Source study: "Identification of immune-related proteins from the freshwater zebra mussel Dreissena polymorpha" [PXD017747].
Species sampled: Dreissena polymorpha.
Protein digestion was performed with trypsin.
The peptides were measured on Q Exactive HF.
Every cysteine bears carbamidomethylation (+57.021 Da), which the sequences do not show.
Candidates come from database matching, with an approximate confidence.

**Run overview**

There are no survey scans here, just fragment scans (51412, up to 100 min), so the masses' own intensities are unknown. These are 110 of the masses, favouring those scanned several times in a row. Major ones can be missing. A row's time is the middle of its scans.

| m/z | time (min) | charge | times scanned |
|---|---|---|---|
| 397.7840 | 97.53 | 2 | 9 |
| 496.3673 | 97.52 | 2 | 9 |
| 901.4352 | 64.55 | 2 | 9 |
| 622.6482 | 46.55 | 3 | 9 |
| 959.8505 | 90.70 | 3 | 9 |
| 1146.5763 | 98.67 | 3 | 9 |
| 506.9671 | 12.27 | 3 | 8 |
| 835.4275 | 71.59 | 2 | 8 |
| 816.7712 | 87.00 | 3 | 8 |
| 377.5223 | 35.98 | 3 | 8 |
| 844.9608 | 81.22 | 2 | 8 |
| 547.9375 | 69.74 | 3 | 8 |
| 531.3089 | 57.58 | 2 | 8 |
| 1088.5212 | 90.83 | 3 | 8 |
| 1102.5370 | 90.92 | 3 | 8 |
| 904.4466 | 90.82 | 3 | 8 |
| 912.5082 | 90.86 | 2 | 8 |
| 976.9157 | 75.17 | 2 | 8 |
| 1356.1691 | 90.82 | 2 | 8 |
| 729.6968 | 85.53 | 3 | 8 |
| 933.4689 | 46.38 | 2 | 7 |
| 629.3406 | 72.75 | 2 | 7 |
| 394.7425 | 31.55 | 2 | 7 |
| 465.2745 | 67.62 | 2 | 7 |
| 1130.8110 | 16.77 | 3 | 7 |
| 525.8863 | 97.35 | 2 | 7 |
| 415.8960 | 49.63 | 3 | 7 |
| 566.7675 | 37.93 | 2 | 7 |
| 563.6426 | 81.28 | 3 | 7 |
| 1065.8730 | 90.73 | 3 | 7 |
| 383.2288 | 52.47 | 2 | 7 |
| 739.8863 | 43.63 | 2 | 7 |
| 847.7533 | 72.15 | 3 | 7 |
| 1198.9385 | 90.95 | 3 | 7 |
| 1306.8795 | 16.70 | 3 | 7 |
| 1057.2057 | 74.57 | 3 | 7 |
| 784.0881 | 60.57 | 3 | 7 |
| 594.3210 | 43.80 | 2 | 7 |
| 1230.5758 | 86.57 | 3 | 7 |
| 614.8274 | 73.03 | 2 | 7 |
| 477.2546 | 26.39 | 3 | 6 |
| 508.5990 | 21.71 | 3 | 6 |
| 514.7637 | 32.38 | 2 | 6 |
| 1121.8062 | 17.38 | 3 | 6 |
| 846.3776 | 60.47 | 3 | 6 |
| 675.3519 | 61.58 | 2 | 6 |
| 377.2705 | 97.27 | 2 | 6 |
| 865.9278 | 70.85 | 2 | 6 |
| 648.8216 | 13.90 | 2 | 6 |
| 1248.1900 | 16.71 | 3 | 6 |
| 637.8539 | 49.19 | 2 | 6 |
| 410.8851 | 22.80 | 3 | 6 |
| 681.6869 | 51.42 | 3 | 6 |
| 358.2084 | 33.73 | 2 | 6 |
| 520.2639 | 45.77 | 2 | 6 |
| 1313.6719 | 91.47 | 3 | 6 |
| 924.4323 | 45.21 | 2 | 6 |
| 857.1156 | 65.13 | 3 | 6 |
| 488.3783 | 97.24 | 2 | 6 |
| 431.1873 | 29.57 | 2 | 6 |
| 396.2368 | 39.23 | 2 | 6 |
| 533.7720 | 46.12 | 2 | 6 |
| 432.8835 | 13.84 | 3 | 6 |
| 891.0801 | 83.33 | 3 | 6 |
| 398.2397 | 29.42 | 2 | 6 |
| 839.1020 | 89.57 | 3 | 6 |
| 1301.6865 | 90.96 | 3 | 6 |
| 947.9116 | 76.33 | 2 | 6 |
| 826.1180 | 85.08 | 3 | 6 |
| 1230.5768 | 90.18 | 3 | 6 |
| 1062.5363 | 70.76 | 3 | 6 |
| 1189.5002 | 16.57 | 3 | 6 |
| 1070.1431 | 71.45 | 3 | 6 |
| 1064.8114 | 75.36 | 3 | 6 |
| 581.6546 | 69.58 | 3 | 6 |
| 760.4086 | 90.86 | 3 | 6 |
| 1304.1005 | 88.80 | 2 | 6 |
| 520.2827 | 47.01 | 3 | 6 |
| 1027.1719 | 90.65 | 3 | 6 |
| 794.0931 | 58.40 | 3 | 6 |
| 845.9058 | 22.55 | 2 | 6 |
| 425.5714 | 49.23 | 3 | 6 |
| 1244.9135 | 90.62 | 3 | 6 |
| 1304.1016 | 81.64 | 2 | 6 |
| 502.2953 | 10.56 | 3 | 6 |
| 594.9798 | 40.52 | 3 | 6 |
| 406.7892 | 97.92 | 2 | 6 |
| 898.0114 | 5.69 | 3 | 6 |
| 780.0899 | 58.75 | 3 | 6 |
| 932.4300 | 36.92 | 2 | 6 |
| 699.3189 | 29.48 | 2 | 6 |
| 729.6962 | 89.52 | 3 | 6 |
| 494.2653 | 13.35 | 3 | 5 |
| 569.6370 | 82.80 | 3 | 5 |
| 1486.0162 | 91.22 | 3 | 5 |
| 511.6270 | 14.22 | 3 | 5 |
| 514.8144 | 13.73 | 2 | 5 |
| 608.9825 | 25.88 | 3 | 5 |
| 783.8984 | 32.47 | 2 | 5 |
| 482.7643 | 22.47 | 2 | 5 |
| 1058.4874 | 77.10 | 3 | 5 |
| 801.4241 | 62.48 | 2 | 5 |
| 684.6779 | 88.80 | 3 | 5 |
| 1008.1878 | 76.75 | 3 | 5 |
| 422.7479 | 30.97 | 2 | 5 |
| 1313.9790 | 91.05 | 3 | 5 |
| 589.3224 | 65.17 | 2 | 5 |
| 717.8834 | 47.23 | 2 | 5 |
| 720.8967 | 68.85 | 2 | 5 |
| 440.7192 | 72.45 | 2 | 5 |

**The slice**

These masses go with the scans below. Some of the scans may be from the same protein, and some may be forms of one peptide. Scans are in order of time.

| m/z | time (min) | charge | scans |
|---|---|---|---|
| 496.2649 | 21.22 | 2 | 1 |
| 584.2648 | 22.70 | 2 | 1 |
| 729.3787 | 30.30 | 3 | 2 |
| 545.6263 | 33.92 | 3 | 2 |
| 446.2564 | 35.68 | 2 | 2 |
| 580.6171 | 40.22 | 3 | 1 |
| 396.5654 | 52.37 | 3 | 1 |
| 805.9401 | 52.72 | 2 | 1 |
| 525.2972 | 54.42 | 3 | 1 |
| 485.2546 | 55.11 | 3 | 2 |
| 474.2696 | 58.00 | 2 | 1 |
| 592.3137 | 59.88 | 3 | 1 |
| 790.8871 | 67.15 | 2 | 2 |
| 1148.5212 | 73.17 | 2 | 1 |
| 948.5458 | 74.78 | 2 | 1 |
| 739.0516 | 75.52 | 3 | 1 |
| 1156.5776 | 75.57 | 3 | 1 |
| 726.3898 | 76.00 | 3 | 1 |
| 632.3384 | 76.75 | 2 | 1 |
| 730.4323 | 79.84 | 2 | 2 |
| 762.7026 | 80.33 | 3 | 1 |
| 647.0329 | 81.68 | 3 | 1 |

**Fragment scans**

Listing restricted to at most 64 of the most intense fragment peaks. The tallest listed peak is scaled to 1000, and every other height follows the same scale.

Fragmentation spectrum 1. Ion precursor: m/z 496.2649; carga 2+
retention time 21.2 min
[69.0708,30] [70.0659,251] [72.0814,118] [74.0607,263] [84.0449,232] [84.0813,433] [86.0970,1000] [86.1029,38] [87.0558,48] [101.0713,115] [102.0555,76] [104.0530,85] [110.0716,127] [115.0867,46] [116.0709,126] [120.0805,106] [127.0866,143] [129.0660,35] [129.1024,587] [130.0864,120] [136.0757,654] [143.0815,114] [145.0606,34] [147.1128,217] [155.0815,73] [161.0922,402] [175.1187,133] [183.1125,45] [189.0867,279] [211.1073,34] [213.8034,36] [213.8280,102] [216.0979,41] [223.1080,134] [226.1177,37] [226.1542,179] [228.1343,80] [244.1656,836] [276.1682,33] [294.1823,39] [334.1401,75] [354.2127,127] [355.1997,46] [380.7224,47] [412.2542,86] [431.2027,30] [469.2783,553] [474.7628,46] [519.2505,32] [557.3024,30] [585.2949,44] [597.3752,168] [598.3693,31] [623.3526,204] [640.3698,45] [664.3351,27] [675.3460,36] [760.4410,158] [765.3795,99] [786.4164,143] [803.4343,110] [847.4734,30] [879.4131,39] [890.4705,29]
Top candidate: TSYK[+43.0058]GPAPK, very likely, 90%
Source protein: Actin-related protein 2/3 complex subunit 3 (DPMN_010265, A0A9D4MYH8)
Ion assignments: 244.1656 y2 | 136.0757 imm Y | 129.1024 y1-H2O | 469.2783 y5 | 84.0813 imm K-NH3 | 161.0922 a2 | 189.0867 b2 | 74.0607 a1 | 70.0659 imm P | 147.1128 y1 | 623.3526 y6-NH3 | 226.1542 y2-H2O | 786.4164 y7-NH3 | 127.0866 internal GP-CO | 130.0864 y1-NH3 | 803.4343 y7 | 412.2542 y4 | 334.1401 b3-H2O | 155.0815 internal GP | 640.3698 y6 | 226.1177 internal GPA | 890.4705 y8

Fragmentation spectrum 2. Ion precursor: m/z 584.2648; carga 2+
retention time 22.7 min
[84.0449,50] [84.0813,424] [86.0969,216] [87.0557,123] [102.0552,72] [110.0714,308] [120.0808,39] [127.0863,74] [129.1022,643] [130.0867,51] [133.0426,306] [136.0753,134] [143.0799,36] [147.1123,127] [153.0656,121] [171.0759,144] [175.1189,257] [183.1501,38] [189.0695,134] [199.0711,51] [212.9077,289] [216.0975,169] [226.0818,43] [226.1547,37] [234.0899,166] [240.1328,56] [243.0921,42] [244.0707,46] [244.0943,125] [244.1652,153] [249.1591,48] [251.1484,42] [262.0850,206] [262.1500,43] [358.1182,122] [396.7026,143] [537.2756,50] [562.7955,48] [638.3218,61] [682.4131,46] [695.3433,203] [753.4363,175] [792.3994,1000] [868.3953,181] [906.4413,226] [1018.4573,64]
Top candidate: CTNPGTFQSR, near certain, 99%
Source protein: Uncharacterized protein (DPMN_102110, A0A9D4LJX8)
Ion assignments: 792.3994 y7 | 133.0426 a1 | 175.1189 y1 | 906.4413 y8 | 262.0850 b2 | 695.3433 y6 | 216.0975 internal TN | 234.0899 a2 | 396.7026 y7^2 | 87.0557 imm N | 358.1182 b3-H2O | 638.3218 y5 | 537.2756 y4 | 84.0449 imm Q-NH3 | 244.0707 b2-H2O | 262.1500 y2 | 120.0808 imm F

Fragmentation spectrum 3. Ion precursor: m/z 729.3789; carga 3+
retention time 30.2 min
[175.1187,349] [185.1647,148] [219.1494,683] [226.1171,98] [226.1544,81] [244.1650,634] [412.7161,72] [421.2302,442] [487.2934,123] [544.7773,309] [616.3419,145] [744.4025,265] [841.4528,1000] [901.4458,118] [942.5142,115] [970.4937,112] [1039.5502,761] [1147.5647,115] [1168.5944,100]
Top candidate: VFGSGQKGEKEPTPQEAIQR, very likely, 90%
Source protein: Uncharacterized protein (DPMN_174094, A0A9D4E2U0)
Ion assignments: 841.4528 y7 | 1039.5502 y9 | 219.1494 a2 | 421.2302 y7^2 | 175.1187 y1 | 744.4025 y6 | 616.3419 y5 | 487.2934 y4 | 1147.5647 b11 | 970.4937 y18^2 | 1168.5944 y10 | 226.1171 internal PQ | 412.7161 y7-NH3^2

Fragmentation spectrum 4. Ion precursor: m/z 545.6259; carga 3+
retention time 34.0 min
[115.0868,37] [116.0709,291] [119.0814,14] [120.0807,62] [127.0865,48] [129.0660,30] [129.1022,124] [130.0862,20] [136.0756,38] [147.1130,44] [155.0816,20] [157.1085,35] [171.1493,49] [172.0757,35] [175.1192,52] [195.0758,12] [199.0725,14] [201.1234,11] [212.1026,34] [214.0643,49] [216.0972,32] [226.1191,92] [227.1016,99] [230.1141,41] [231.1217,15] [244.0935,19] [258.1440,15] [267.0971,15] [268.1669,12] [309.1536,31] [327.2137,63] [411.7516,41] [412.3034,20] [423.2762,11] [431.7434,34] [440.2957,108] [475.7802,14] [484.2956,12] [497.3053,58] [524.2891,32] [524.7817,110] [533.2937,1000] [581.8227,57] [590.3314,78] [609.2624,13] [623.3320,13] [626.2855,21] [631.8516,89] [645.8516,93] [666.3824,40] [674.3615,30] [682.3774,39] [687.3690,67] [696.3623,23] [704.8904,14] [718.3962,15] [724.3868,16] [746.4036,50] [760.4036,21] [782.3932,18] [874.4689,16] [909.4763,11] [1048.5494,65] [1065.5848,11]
Top candidate: RGLLPERQDPQTQP, near certain, 99%
Source protein: Uncharacterized protein (DPMN_088610, A0A9D4KUV9)
Ion assignments: 533.2937 b9^2 | 116.0709 y1 | 524.7817 b9-NH3^2 | 440.2957 b4 | 227.1016 y2-NH3 | 645.8516 b11^2 | 226.1191 y2-H2O | 687.3690 b12-H2O^2 | 1048.5494 b9-NH3 | 327.2137 b3 | 581.8227 b10^2 | 411.7516 b7^2 | 230.1141 internal QT | 212.1026 internal QT-H2O | 524.2891 b9-H2O^2 | 216.0972 internal QD-CO | 626.2855 internal PERQD | 760.4036 b13^2 | 412.3034 a4 | 244.0935 internal QD | 475.7802 b8^2 | 423.2762 b4-NH3 | 1065.5848 b9

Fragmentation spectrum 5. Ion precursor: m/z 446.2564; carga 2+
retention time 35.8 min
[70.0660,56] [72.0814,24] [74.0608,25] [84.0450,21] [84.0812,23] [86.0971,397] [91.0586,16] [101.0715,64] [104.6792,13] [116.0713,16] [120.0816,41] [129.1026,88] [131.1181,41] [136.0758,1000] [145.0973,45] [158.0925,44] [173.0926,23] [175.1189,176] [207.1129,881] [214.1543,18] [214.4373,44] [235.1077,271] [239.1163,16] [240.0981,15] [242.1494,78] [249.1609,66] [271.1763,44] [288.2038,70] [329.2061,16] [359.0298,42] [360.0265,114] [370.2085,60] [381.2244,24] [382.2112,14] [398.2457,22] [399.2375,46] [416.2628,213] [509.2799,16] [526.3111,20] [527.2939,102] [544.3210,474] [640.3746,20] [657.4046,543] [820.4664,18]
Top candidate: AYLQQIR, near certain, 99%
Source protein: Actin-related protein 2/3 complex subunit 3 (DPMN_010265, A0A9D4MYH8)
Ion assignments: 136.0758 imm Y | 207.1129 a2 | 657.4046 y5 | 544.3210 y4 | 86.0971 imm L/I | 235.1077 b2 | 416.2628 y3 | 175.1189 y1 | 527.2939 y4-NH3 | 242.1494 internal LQ | 288.2038 y2 | 101.0715 imm Q | 370.2085 internal LQQ | 399.2375 y3-NH3 | 271.1763 y2-NH3 | 158.0925 y1-NH3 | 84.0450 imm Q-NH3 | 526.3111 y4-H2O | 640.3746 y5-NH3 | 214.1543 internal LQ-CO | 820.4664 y6 | 329.2061 y5^2

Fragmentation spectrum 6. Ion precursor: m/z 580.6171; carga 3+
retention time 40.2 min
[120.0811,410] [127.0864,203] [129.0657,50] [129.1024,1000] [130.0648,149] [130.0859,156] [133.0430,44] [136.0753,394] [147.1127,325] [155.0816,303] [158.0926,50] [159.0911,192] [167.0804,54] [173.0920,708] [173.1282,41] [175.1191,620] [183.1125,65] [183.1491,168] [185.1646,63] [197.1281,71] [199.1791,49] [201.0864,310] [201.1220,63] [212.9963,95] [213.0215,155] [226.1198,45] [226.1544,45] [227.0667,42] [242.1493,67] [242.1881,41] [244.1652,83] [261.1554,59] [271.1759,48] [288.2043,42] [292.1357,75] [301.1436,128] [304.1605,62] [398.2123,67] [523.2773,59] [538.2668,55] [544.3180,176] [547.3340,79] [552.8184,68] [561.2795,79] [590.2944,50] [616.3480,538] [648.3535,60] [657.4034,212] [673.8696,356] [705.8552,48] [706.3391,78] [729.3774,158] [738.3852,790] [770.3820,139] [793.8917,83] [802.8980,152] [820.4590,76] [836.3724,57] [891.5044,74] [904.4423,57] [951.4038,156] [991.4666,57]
Relative to scan 5, this peptide measures about 848.33 Da heavier. The peaks in common include that scan's y1, y2, y4, y5 and y6.
Top candidate: AEEDTM[+15.9949]RAYLQQIR, near certain, 99%
Source protein: Actin-related protein 2/3 complex subunit 3 (DPMN_010265, A0A9D4MYH8)
Ion assignments: 738.3852 y12-CH4SO^2 | 173.0920 a2 | 175.1191 y1 | 616.3480 y10-CH4SO^2 | 136.0753 imm Y | 201.0864 b2 | 657.4034 y5 | 544.3180 y4 | 770.3820 y12^2 | 820.4590 y6 | 891.5044 y7 | 648.3535 y10^2 | 158.0926 y1-NH3 | 271.1759 y2-NH3 | 705.8552 y11^2 | 288.2043 y2

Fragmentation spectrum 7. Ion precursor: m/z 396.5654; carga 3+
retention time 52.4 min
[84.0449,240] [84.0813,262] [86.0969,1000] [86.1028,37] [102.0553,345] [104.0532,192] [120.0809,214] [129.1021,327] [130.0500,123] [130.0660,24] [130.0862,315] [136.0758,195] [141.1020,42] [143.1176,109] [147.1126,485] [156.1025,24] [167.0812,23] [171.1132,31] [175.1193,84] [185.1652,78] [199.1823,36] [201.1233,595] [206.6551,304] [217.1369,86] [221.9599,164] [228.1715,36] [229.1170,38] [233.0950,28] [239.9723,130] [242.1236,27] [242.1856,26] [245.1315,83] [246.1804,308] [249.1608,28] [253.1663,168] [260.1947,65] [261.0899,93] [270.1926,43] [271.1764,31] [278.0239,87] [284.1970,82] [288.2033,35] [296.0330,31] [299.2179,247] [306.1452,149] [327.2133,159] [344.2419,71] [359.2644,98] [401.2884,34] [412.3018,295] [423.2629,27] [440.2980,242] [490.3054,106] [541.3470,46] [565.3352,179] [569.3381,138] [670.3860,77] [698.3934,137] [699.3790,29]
Top candidate: LRGIEEMLVK, near certain, 99%
Source protein: Uncharacterized protein (DPMN_174094, A0A9D4E2U0)
Ion assignments: 86.0969 imm L/I | 147.1126 y1 | 102.0553 imm E | 129.1021 y1-H2O | 130.0862 y1-NH3 | 246.1804 y2 | 412.3018 a4 | 84.0813 imm K-NH3 | 299.2179 a3 | 440.2980 b4 | 84.0449 imm E-H2O | 104.0532 imm M | 253.1663 b2-NH3 | 327.2133 b3 | 569.3381 b5 | 143.1176 internal GI-CO | 490.3054 y4 | 359.2644 y3 | 261.0899 internal EM | 217.1369 internal ML-CO | 245.1315 internal ML | 541.3470 a5 | 270.1926 b2 | 228.1715 y2-H2O | 171.1132 internal GI | 233.0950 internal EM-CO

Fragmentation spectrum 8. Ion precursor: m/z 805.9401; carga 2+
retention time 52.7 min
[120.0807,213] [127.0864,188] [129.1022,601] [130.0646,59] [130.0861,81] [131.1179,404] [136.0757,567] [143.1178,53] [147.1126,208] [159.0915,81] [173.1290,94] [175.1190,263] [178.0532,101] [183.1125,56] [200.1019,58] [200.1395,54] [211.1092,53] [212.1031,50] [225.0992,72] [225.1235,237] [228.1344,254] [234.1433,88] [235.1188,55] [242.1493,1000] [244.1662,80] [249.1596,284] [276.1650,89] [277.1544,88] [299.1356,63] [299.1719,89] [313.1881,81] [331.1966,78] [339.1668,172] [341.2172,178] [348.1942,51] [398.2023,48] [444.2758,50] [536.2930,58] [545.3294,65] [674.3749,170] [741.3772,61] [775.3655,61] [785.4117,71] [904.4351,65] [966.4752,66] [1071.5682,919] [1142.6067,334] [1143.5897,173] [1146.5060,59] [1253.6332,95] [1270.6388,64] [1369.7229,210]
Top candidate: LQVQAPSNVETLSPK, near certain, 99%
Source protein: Uncharacterized protein (DPMN_102110, A0A9D4LJX8)
Ion assignments: 242.1493 b2 | 1071.5682 y10 | 129.1022 y1-H2O | 1142.6067 y11 | 228.1344 internal QV | 225.1235 b2-NH3 | 1369.7229 y13 | 147.1126 y1 | 341.2172 b3 | 674.3749 y6 | 1253.6332 y12-NH3 | 299.1719 internal VQA | 130.0861 y1-NH3 | 313.1881 y3-H2O | 244.1662 y2 | 331.1966 y3 | 545.3294 y5 | 1270.6388 y12 | 299.1356 internal PSN | 200.1019 internal QA | 536.2930 y10^2 | 200.1395 internal QV-CO | 444.2758 y4 | 398.2023 internal PSNV

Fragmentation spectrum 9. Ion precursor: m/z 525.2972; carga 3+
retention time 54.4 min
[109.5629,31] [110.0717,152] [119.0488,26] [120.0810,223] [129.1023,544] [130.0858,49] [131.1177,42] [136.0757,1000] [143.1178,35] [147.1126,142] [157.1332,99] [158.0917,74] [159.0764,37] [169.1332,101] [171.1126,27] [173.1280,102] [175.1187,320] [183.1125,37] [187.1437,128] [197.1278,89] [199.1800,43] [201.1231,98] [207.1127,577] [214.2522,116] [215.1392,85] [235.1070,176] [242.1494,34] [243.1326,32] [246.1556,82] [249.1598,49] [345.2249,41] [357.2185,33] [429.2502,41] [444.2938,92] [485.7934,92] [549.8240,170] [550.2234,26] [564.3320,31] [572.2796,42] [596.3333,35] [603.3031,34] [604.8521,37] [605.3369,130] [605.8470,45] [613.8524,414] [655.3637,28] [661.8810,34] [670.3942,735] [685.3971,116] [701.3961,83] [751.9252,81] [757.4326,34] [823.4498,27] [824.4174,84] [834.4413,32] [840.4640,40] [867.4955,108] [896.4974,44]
Relative to scan 5, this peptide measures about 682.37 Da heavier. Recurring here: that scan's b2 and y1. Moved by the same mass, divided by the ion's charge: that scan's y5^2 to 670.3942 (y11^2 here).
Top candidate: AYLQQIRQEVGIR, near certain, 99%
Source protein: Actin-related protein 2/3 complex subunit 3 (DPMN_010265, A0A9D4MYH8)
Ion assignments: 136.0757 imm Y | 670.3942 y11^2 | 207.1127 a2 | 613.8524 y10^2 | 175.1187 y1 | 235.1070 b2 | 549.8240 y9^2 | 605.3369 y10-NH3^2 | 444.2938 y4 | 485.7934 y8^2 | 701.3961 y6 | 751.9252 y12^2 | 158.0917 y1-NH3 | 429.2502 y7^2 | 345.2249 y3 | 840.4640 y7-NH3 | 604.8521 y10-H2O^2 | 143.1178 internal GI-CO | 242.1494 internal LQ | 661.8810 y11-NH3^2 | 171.1126 internal GI

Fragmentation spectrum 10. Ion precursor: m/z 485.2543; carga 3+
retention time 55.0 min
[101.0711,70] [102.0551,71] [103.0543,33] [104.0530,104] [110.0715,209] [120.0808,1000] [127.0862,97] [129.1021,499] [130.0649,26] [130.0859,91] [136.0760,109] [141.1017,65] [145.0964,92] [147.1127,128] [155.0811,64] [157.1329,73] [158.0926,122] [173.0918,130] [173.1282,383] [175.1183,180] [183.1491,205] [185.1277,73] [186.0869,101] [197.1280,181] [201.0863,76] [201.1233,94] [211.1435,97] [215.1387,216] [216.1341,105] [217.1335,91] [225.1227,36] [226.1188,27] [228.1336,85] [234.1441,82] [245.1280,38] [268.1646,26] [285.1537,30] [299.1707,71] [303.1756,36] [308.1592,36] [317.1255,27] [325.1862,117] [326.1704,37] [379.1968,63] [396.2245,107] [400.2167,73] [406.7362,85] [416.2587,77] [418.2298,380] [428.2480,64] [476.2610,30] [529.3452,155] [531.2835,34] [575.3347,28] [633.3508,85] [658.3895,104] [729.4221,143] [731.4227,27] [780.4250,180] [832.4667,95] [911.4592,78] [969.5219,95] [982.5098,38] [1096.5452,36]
Top candidate: FPLNAMFSKPSSK, near certain, 99%
Source protein: Actin-related protein 2/3 complex subunit 3 (DPMN_010265, A0A9D4MYH8)
Ion assignments: 120.0808 imm F | 129.1021 y1-H2O | 418.2298 y4 | 780.4250 y7 | 147.1127 y1 | 325.1862 internal PLN | 396.2245 internal PLNA | 216.1341 y2-H2O | 104.0530 imm M | 130.0859 y1-NH3 | 217.1335 a2 | 633.3508 y6 | 234.1441 y2 | 911.4592 y8 | 400.2167 y4-H2O | 299.1707 internal LNA | 982.5098 y9 | 245.1280 b2 | 1096.5452 y10 | 317.1255 internal NAM

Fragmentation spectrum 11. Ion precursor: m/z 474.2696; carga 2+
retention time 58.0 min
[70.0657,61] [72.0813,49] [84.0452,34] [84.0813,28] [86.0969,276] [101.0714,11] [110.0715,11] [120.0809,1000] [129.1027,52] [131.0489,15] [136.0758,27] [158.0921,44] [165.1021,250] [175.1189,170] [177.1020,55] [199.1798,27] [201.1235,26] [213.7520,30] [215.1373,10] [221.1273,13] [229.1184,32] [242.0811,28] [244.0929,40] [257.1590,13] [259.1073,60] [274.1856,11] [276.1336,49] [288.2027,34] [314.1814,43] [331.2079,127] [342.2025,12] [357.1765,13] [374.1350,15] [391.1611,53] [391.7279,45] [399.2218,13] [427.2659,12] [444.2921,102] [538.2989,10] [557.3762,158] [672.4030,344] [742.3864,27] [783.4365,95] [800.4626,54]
Top candidate: FQDLLGVR, near certain, 99%
Source protein: Uncharacterized protein (DPMN_102110, A0A9D4LJX8)
Ion assignments: 120.0809 imm F | 672.4030 y6 | 86.0969 imm L/I | 175.1189 y1 | 557.3762 y5 | 331.2079 y3 | 444.2921 y4 | 783.4365 y7-NH3 | 259.1073 b2-NH3 | 800.4626 y7 | 391.1611 b3 | 72.0813 imm V | 276.1336 b2 | 391.7279 y7-H2O^2 | 158.0921 y1-NH3 | 314.1814 y3-NH3 | 244.0929 internal QD | 84.0452 imm Q-NH3 | 229.1184 internal DL | 201.1235 internal DL-CO | 374.1350 b3-NH3 | 357.1765 internal QDL | 257.1590 y2-NH3 | 399.2218 internal DLLG | 427.2659 y4-NH3 | 342.2025 internal DLL | 274.1856 y2 | 101.0714 imm Q

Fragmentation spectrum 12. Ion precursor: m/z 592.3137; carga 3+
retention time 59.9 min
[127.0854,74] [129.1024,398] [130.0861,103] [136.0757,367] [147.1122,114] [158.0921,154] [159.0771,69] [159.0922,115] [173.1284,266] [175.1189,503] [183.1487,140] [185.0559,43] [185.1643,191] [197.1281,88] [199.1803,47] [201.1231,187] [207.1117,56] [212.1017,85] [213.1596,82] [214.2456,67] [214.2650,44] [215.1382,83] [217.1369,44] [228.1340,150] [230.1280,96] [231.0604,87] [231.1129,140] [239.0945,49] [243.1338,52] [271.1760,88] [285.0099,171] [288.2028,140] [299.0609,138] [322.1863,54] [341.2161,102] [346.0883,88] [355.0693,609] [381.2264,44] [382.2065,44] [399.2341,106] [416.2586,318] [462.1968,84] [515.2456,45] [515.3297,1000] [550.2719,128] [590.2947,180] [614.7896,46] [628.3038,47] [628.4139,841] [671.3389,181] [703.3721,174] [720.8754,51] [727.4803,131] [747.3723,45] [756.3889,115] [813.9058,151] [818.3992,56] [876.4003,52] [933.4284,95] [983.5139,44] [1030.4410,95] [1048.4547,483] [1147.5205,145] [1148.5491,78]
Top candidate: KPNSYIDDDVIVQLR, near certain, 99%
Source protein: Uncharacterized protein (DPMN_102110, A0A9D4LJX8)
Ion assignments: 515.3297 y4 | 628.4139 y5 | 175.1189 y1 | 1048.4547 b9 | 136.0757 imm Y | 416.2586 y3 | 185.1643 internal VI-CO | 671.3389 b12-H2O^2 | 590.2947 b5 | 703.3721 b6 | 158.0921 y1-NH3 | 228.1340 internal VQ | 1147.5205 b10 | 288.2028 y2 | 727.4803 y6 | 399.2341 y3-NH3 | 341.2161 internal IVQ | 1030.4410 b9-H2O | 933.4284 b8 | 271.1760 y2-NH3 | 346.0883 internal DDD | 231.0604 internal DD | 212.1017 internal PN | 462.1968 internal PNSY | 213.1596 internal VI | 818.3992 b7 | 322.1863 b3-H2O

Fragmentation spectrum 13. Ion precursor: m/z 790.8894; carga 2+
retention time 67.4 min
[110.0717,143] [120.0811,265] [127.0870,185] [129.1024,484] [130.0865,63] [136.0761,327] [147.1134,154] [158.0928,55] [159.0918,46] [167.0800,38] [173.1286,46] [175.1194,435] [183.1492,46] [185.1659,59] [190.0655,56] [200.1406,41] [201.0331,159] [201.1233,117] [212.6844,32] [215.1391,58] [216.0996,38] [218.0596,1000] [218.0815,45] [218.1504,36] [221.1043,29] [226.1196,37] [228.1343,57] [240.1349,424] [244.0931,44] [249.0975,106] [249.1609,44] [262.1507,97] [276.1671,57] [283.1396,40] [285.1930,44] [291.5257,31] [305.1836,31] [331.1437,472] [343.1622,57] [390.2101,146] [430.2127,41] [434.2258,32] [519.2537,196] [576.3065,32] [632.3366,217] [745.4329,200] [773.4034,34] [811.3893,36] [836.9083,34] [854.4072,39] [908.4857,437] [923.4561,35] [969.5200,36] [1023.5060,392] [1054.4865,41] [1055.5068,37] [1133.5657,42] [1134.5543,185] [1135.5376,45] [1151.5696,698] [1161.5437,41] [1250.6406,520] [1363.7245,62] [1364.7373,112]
Top candidate: GCIVQDYLLEQSR, near certain, 99%
Source protein: Uncharacterized protein (DPMN_102110, A0A9D4LJX8)
Ion assignments: 218.0596 b2 | 1151.5696 y9 | 1250.6406 y10 | 331.1437 b3 | 908.4857 y7 | 175.1194 y1 | 1023.5060 y8 | 136.0761 imm Y | 632.3366 y5 | 519.2537 y4 | 1134.5543 y9-NH3 | 390.2101 y3 | 262.1507 y2 | 1363.7245 y11 | 343.1622 internal VQD | 228.1343 internal VQ | 190.0655 a2 | 158.0928 y1-NH3 | 244.0931 internal QD | 1133.5657 y9-H2O | 430.2127 b4 | 200.1406 internal VQ-CO | 216.0996 internal QS

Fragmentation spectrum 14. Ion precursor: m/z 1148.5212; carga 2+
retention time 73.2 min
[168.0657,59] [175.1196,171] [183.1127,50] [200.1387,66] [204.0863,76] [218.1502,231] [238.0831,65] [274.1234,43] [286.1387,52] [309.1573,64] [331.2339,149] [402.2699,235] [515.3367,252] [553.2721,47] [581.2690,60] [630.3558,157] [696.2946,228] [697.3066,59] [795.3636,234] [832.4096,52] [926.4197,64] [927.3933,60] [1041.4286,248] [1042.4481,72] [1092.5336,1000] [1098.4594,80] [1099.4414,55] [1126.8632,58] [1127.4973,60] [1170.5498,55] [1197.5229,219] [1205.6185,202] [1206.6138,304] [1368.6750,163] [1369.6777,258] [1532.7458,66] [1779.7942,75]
Top candidate: LCAGNSCYYLPYSDDLGAVR at M+2, very likely, 90%
Source protein: Uncharacterized protein (DPMN_088610, A0A9D4KUV9)
Ion assignments: 1092.5336 y10 | 1206.6138 y11 isotope | 1369.6777 y12 isotope | 515.3367 y5 | 1205.6185 y11 | 175.1196 y1 | 1368.6750 y12 | 630.3558 y6 | 832.4096 y8 | 286.1387 internal DLG | 274.1234 b2

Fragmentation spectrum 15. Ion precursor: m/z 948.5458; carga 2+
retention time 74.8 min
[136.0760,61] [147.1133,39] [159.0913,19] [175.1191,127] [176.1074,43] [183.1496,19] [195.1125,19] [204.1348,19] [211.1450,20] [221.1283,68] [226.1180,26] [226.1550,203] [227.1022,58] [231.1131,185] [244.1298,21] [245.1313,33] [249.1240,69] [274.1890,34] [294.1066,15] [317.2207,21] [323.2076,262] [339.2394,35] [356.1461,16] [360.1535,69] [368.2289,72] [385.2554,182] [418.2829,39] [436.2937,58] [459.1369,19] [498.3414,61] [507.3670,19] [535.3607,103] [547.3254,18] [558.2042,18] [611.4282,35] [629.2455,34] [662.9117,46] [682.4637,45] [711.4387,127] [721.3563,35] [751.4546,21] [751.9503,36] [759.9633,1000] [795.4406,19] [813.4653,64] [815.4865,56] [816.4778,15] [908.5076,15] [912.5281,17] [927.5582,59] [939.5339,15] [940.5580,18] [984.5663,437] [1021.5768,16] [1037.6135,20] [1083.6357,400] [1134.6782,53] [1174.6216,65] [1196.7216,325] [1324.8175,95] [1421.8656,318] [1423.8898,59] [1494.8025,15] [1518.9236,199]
Top candidate: FTEPPKLVGNMALLPLR, near certain, 99%
Source protein: Actin-related protein 2/3 complex subunit 3 (DPMN_010265, A0A9D4MYH8)
Ion assignments: 759.9633 y14^2 | 984.5663 y9 | 1083.6357 y10 | 1196.7216 y11 | 1421.8656 y13 | 323.2076 internal PPK | 226.1550 internal PK | 1518.9236 y14 | 231.1131 b2-H2O | 385.2554 y3 | 175.1191 y1 | 711.4387 y13^2 | 535.3607 internal PPKLV | 1324.8175 y12 | 368.2289 y3-NH3 | 249.1240 b2 | 360.1535 b3-H2O | 221.1283 a2 | 498.3414 y4 | 927.5582 y8 | 227.1022 internal EP | 436.2937 internal PPKL | 815.4865 y15-H2O^2 | 662.9117 y12^2 | 682.4637 y6 | 751.9503 y14-NH3^2 isotope | 611.4282 y5 | 339.2394 internal PKL | 751.4546 y14-NH3^2 | 211.1450 internal LP | 195.1125 internal PP | 795.4406 b7-H2O | 183.1496 internal LP-CO | 912.5281 b8 | 939.5339 p-H2O^2 | 1494.8025 b14-NH3

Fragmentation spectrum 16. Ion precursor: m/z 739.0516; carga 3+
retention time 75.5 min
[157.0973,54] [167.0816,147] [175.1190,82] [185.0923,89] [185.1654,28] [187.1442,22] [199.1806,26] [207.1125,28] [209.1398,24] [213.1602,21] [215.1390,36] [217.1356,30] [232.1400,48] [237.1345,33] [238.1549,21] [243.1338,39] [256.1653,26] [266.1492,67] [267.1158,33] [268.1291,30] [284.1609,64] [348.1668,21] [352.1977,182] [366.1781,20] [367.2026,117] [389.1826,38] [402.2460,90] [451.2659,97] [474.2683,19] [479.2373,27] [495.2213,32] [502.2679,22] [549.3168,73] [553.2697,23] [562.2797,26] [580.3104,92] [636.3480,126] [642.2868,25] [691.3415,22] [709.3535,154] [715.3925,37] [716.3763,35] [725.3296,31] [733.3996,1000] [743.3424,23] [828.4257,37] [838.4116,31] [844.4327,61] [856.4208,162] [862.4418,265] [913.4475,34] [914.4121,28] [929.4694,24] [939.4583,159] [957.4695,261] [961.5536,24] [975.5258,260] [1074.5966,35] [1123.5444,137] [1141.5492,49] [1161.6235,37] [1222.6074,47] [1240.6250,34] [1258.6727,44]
Top candidate: TIHVEEFTPSVIEPSFGIGR, near certain, 99%
Source protein: glycine--tRNA ligase (DPMN_058679, A0A9D4C2M6)
Ion assignments: 733.3996 y7 | 862.4418 y8 | 957.4695 b8 | 975.5258 y9 | 352.1977 b3 | 856.4208 b7 | 939.4583 b8-H2O | 709.3535 b6 | 167.0816 internal PS-H2O | 1123.5444 b10-H2O | 636.3480 y6 | 367.2026 y7^2 | 451.2659 b4 | 580.3104 b5 | 402.2460 y4 | 185.0923 internal PS | 175.1190 y1 | 549.3168 y5 | 266.1492 internal PSV-H2O | 284.1609 internal PSV | 844.4327 y8-H2O | 157.0973 internal PS-CO | 1141.5492 b10 | 232.1400 y2 | 1222.6074 b11-H2O | 1258.6727 y12 | 243.1338 internal IE | 389.1826 internal PSFG | 715.3925 y7-H2O | 1161.6235 y11 | 828.4257 a7 | 215.1390 b2 | 716.3763 y7-NH3 | 1074.5966 y10 | 1240.6250 b11 | 237.1345 internal HV | 495.2213 internal HVEE | 838.4116 b7-H2O | 185.1654 internal VI-CO | 479.2373 b8^2 | 562.2797 b10-H2O^2 | 929.4694 a8 | 209.1398 internal HV-CO | 502.2679 internal PSFGI | 691.3415 b6-H2O | 187.1442 a2 | 213.1602 internal VI | 348.1668 internal HVE-H2O | 366.1781 internal HVE

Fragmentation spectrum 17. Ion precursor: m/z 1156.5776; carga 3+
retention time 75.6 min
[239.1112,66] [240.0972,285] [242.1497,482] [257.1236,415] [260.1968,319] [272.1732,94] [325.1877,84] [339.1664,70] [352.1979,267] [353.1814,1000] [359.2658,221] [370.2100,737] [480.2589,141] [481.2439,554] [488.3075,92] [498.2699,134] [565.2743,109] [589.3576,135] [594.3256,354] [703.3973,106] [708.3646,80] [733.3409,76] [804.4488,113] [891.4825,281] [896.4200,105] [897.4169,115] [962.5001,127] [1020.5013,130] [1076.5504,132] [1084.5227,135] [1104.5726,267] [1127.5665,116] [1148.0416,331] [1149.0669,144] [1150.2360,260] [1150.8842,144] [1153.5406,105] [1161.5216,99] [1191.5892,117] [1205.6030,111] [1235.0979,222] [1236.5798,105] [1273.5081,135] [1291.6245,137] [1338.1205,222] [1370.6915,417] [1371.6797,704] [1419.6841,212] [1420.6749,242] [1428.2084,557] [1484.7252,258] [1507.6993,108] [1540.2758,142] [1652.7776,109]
Top candidate: QLQQIDGTLSTIEFQRECLENASTNTEVLK at M+2, near certain, 99%
Source protein: Uncharacterized protein (DPMN_174094, A0A9D4E2U0)
Ion assignments: 353.1814 b3-NH3 | 370.2100 b3 | 1428.2084 y25^2 | 481.2439 b4-NH3 | 242.1497 b2 | 1370.6915 y24^2 | 257.1236 internal QQ | 594.3256 b5-NH3 | 260.1968 y2 | 891.4825 y8 | 352.1979 y6^2 | 1150.2360 p-NH3^3 | 1484.7252 y26^2 | 1235.0979 y21^2 | 359.2658 y3 | 1419.6841 y25-NH3^2 | 1540.2758 y27-NH3^2 | 480.2589 b4-H2O | 1291.6245 y22^2 | 589.3576 y5 | 1084.5227 y18^2 | 498.2699 b4 | 1076.5504 y10 | 962.5001 y9 | 1191.5892 y20^2 | 804.4488 y7 | 1205.6030 y11 | 703.3973 y6 | 488.3075 y4 | 708.3646 b6-H2O

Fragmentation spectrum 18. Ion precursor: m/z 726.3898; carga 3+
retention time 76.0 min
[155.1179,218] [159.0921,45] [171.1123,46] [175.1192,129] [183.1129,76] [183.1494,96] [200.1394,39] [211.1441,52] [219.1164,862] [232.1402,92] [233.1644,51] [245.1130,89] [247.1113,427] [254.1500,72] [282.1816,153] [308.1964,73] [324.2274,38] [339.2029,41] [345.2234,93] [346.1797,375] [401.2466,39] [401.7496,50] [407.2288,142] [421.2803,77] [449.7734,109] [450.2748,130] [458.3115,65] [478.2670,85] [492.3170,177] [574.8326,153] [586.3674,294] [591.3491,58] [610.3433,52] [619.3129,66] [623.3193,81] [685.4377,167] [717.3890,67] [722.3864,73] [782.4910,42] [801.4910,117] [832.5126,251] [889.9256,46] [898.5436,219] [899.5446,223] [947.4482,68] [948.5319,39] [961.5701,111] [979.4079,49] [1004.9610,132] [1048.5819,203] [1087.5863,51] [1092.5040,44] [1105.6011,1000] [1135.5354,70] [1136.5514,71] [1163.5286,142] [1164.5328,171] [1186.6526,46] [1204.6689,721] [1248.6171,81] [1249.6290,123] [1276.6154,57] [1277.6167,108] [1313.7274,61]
Top candidate: EGDEQRTYLALPPIIAPYK at M+3, very likely, 90%
Source protein: glycine--tRNA ligase (DPMN_058679, A0A9D4C2M6)
Ion assignments: 899.5446 y8 isotope | 898.5436 y8 | 1164.5328 b10 isotope | 407.2288 y3 | 1163.5286 b10 | 450.2748 y8^2 isotope | 1249.6290 a11 isotope | 801.4910 y7 | 449.7734 y8^2 | 1277.6167 b11 isotope | 478.2670 y4 | 1248.6171 a11 | 1135.5354 a10 | 591.3491 y5 | 1276.6154 b11 | 401.7496 y7^2 isotope | 979.4079 b8 | 1092.5040 b9 | 401.2466 y7^2

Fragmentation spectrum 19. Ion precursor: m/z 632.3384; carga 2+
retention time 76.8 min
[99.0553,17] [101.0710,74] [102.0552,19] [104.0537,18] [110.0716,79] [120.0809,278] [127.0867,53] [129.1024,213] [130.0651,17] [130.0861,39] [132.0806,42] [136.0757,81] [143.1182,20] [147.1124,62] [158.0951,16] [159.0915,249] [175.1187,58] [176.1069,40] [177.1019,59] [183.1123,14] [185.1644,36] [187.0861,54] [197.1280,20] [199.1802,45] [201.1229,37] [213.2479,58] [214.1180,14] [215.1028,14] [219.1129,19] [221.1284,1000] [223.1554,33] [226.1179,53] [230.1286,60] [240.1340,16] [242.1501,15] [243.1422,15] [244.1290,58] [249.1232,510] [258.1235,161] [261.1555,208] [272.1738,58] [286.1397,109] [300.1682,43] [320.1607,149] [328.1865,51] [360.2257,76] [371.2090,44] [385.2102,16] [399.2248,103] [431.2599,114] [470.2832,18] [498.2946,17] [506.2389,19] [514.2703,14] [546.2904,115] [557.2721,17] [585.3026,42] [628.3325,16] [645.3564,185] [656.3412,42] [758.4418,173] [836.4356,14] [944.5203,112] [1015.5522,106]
Top candidate: TFAWLVDAVNK, near certain, 99%
Source protein: Uncharacterized protein (DPMN_102110, A0A9D4LJX8)
Ion assignments: 221.1284 a2 | 249.1232 b2 | 120.0809 imm F | 159.0915 imm W | 129.1024 y1-H2O | 261.1555 y2 | 645.3564 y6 | 758.4418 y7 | 258.1235 internal AW | 320.1607 b3 | 546.2904 y5 | 431.2599 y4 | 944.5203 y8 | 286.1397 internal VDA | 1015.5522 y9 | 399.2248 internal LVDA | 360.2257 y3 | 147.1124 y1 | 230.1286 internal AW-CO | 272.1738 internal WL-CO | 244.1290 y2-NH3 | 328.1865 internal LVD | 371.2090 y7-NH3^2 | 300.1682 internal WL | 130.0861 y1-NH3 | 506.2389 b4 | 219.1129 internal FA | 628.3325 y6-NH3 | 385.2102 internal VDAV | 215.1028 internal VD | 214.1180 internal VN

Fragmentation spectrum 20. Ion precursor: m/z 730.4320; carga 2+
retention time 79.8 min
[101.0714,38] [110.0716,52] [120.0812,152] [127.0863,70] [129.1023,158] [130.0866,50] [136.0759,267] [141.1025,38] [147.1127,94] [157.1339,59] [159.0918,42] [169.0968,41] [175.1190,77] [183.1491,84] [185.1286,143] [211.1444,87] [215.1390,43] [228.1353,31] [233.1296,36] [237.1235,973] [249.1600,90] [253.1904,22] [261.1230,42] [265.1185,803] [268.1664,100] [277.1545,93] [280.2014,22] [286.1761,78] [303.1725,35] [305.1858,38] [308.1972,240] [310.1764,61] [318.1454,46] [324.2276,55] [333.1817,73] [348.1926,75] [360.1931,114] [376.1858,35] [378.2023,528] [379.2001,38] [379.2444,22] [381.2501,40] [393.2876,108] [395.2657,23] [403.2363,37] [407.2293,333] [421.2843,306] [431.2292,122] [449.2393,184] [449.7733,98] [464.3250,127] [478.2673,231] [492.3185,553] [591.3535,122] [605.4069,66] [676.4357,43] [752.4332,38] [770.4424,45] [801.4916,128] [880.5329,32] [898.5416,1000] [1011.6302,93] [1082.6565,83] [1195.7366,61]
Top candidate: TYLALPPIIAPYK, near certain, 99%
Source protein: glycine--tRNA ligase (DPMN_058679, A0A9D4C2M6)
Ion assignments: 898.5416 y8 | 237.1235 a2 | 265.1185 b2 | 492.3185 internal PPIIA | 378.2023 b3 | 407.2293 y3 | 421.2843 internal LPPI | 136.0759 imm Y | 308.1972 internal LPP | 478.2673 y4 | 449.2393 b4 | 129.1023 y1-H2O | 185.1286 internal LA | 801.4916 y7 | 591.3535 y5 | 431.2292 b4-H2O | 360.1931 b3-H2O | 449.7733 y8^2 | 147.1127 y1 | 1011.6302 y9 | 277.1545 internal YL | 249.1600 internal YL-CO | 211.1444 internal LP | 183.1491 internal LP-CO | 1082.6565 y10 | 348.1926 internal YLA | 1195.7366 y11 | 310.1764 y2 | 157.1339 internal LA-CO | 324.2276 internal PII | 130.0866 y1-NH3 | 261.1230 internal PY | 169.0968 internal AP | 141.1025 internal AP-CO | 233.1296 internal PY-CO | 395.2657 internal LALP

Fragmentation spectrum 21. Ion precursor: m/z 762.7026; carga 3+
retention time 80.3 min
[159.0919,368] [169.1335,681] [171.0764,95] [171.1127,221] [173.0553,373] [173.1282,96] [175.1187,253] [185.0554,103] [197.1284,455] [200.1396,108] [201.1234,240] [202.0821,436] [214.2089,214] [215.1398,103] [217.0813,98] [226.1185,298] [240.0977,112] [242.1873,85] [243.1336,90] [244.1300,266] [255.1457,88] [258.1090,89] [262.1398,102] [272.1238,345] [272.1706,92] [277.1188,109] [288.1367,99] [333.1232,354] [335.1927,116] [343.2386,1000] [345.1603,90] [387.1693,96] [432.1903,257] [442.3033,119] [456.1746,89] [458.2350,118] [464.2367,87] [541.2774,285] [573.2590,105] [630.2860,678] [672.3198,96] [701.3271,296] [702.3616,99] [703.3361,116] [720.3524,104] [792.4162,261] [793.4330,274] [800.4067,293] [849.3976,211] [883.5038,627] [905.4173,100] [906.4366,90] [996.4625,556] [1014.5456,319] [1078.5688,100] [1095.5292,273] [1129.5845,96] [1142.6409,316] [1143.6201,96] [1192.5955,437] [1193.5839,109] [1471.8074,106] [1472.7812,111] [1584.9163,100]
Top candidate: TWDNILSTYPVFEQQESTK, near certain, 99%
Source protein: glycine--tRNA ligase (DPMN_058679, A0A9D4C2M6)
Ion assignments: 630.2860 b5 | 996.4625 y8 | 1192.5955 y10 | 159.0919 y3-H2O^2 | 1095.5292 y9 | 849.3976 y7 | 335.1927 y3 | 703.3361 y6-NH3 | 720.3524 y6 | 288.1367 b2 | 464.2367 y4

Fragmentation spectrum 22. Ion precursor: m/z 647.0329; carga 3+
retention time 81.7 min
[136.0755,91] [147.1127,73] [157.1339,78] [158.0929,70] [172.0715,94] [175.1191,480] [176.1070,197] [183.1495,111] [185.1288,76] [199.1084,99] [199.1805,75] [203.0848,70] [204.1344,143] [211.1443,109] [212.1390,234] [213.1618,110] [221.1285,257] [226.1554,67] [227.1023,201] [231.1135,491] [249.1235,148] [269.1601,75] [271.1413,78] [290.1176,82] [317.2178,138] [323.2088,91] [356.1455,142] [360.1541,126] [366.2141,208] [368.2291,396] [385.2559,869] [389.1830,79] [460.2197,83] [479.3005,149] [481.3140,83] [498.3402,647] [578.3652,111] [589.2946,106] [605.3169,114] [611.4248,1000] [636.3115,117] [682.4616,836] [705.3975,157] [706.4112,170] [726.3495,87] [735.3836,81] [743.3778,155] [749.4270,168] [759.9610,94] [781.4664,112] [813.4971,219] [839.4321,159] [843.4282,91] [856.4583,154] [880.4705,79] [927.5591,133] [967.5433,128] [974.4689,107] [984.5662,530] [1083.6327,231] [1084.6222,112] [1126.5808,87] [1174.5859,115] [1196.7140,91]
Against scan 15, this peptide measures about 43.00 Da heavier. Recurring here: that scan's y1, y3, y4, y5, y6, y9, y10 and y11. Moved by the same mass, divided by the ion's charge: that scan's y14^2 to 781.4664.
Top candidate: FTEPPK[+43.0058]LVGNMALLPLR, very likely, 90%
Source protein: Actin-related protein 2/3 complex subunit 3 (DPMN_010265, A0A9D4MYH8)
Ion assignments: 611.4248 y5 | 385.2559 y3 | 682.4616 y6 | 498.3402 y4 | 984.5662 y9 | 231.1135 b2-H2O | 175.1191 y1 | 368.2291 y3-NH3 | 221.1285 a2 | 1083.6327 y10 | 813.4971 y7 | 366.2141 internal PPK[+43.0058] | 227.1023 internal EP | 839.4321 b7-NH3 | 743.3778 b6 | 856.4583 b7 | 479.3005 internal PPK[+43.0058]L | 249.1235 b2 | 967.5433 y9-NH3 | 360.1541 b3-H2O | 781.4664 y14^2 | 578.3652 internal PPK[+43.0058]LV | 183.1495 internal LP-CO | 213.1618 internal LV | 211.1443 internal LP | 199.1084 internal EP-CO | 172.0715 internal GN | 1196.7140 y11 | 1126.5808 b10 | 726.3495 b6-NH3 | 481.3140 y4-NH3 | 157.1339 internal AL-CO | 271.1413 internal VGN | 185.1288 internal AL | 269.1601 internal PK[+43.0058] | 158.0929 y1-NH3 | 203.0848 internal MA

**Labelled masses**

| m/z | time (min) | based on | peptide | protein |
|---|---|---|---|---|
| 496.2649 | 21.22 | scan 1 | TSYK[+43.0058]GPAPK | Actin-related protein 2/3 complex subunit 3 (A0A9D4MYH8) |
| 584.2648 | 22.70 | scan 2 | CTNPGTFQSR | Uncharacterized protein (A0A9D4LJX8) |
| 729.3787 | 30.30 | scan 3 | VFGSGQKGEKEPTPQEAIQR | Uncharacterized protein (A0A9D4E2U0) |
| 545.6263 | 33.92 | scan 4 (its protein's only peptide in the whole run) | RGLLPERQDPQTQP | Uncharacterized protein (A0A9D4KUV9) (rests on one peptide) |
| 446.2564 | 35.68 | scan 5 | AYLQQIR | Actin-related protein 2/3 complex subunit 3 (A0A9D4MYH8) |
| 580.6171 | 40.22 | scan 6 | AEEDTM[+15.9949]RAYLQQIR | Actin-related protein 2/3 complex subunit 3 (A0A9D4MYH8) |
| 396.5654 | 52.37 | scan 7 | LRGIEEMLVK | Uncharacterized protein (A0A9D4E2U0) |
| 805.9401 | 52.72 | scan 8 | LQVQAPSNVETLSPK | Uncharacterized protein (A0A9D4LJX8) |
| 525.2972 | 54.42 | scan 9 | AYLQQIRQEVGIR | Actin-related protein 2/3 complex subunit 3 (A0A9D4MYH8) |
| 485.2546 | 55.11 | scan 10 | FPLNAMFSKPSSK | Actin-related protein 2/3 complex subunit 3 (A0A9D4MYH8) |
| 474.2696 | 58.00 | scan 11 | FQDLLGVR | Uncharacterized protein (A0A9D4LJX8) |
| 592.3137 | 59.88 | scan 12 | KPNSYIDDDVIVQLR | Uncharacterized protein (A0A9D4LJX8) |
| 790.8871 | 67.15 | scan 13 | GCIVQDYLLEQSR | Uncharacterized protein (A0A9D4LJX8) |
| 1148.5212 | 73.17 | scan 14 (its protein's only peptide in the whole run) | LCAGNSCYYLPYSDDLGAVR at M+2 | Uncharacterized protein (A0A9D4KUV9) (rests on one peptide) |
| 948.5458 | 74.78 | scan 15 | FTEPPKLVGNMALLPLR | Actin-related protein 2/3 complex subunit 3 (A0A9D4MYH8) |
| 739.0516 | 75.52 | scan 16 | TIHVEEFTPSVIEPSFGIGR | glycine--tRNA ligase (A0A9D4C2M6) |
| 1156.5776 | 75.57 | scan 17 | QLQQIDGTLSTIEFQRECLENASTNTEVLK at M+2 | Uncharacterized protein (A0A9D4E2U0) |
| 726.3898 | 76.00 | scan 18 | EGDEQRTYLALPPIIAPYK at M+3 | glycine--tRNA ligase (A0A9D4C2M6) |
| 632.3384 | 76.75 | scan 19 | TFAWLVDAVNK | Uncharacterized protein (A0A9D4LJX8) |
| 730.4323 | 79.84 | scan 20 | TYLALPPIIAPYK | glycine--tRNA ligase (A0A9D4C2M6) |
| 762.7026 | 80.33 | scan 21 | TWDNILSTYPVFEQQESTK | glycine--tRNA ligase (A0A9D4C2M6) |
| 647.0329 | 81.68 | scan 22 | FTEPPK[+43.0058]LVGNMALLPLR | Actin-related protein 2/3 complex subunit 3 (A0A9D4MYH8) |

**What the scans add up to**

- Scans 1, 5, 6, 9, 10, 15 and 22: 6 peptides of Actin-related protein 2/3 complex subunit 3 (DPMN_010265, A0A9D4MYH8). These scans cover residues 8-33 and 110-142 of its 177 residues.
- Scans 2, 8, 11, 12, 13 and 19: 6 peptides of Uncharacterized protein (DPMN_102110, A0A9D4LJX8). These scans cover residues 142-154, 320-340, 506-513, 566-580 and 1045-1059 of its 1249 residues.
- Scans 3, 7 and 17: 3 peptides of Uncharacterized protein (DPMN_174094, A0A9D4E2U0). These scans cover residues 11-40 and 80-109 of its 163 residues.
- Scans 4 and 14: 2 peptides of Uncharacterized protein (DPMN_088610, A0A9D4KUV9). These scans cover residues 23-42 and 146-159 of its 159 residues.
- Scans 16, 18, 20 and 21: 4 peptides of glycine--tRNA ligase (DPMN_058679, A0A9D4C2M6). These scans cover residues 388-407, 421-439 and 538-556 of its 556 residues.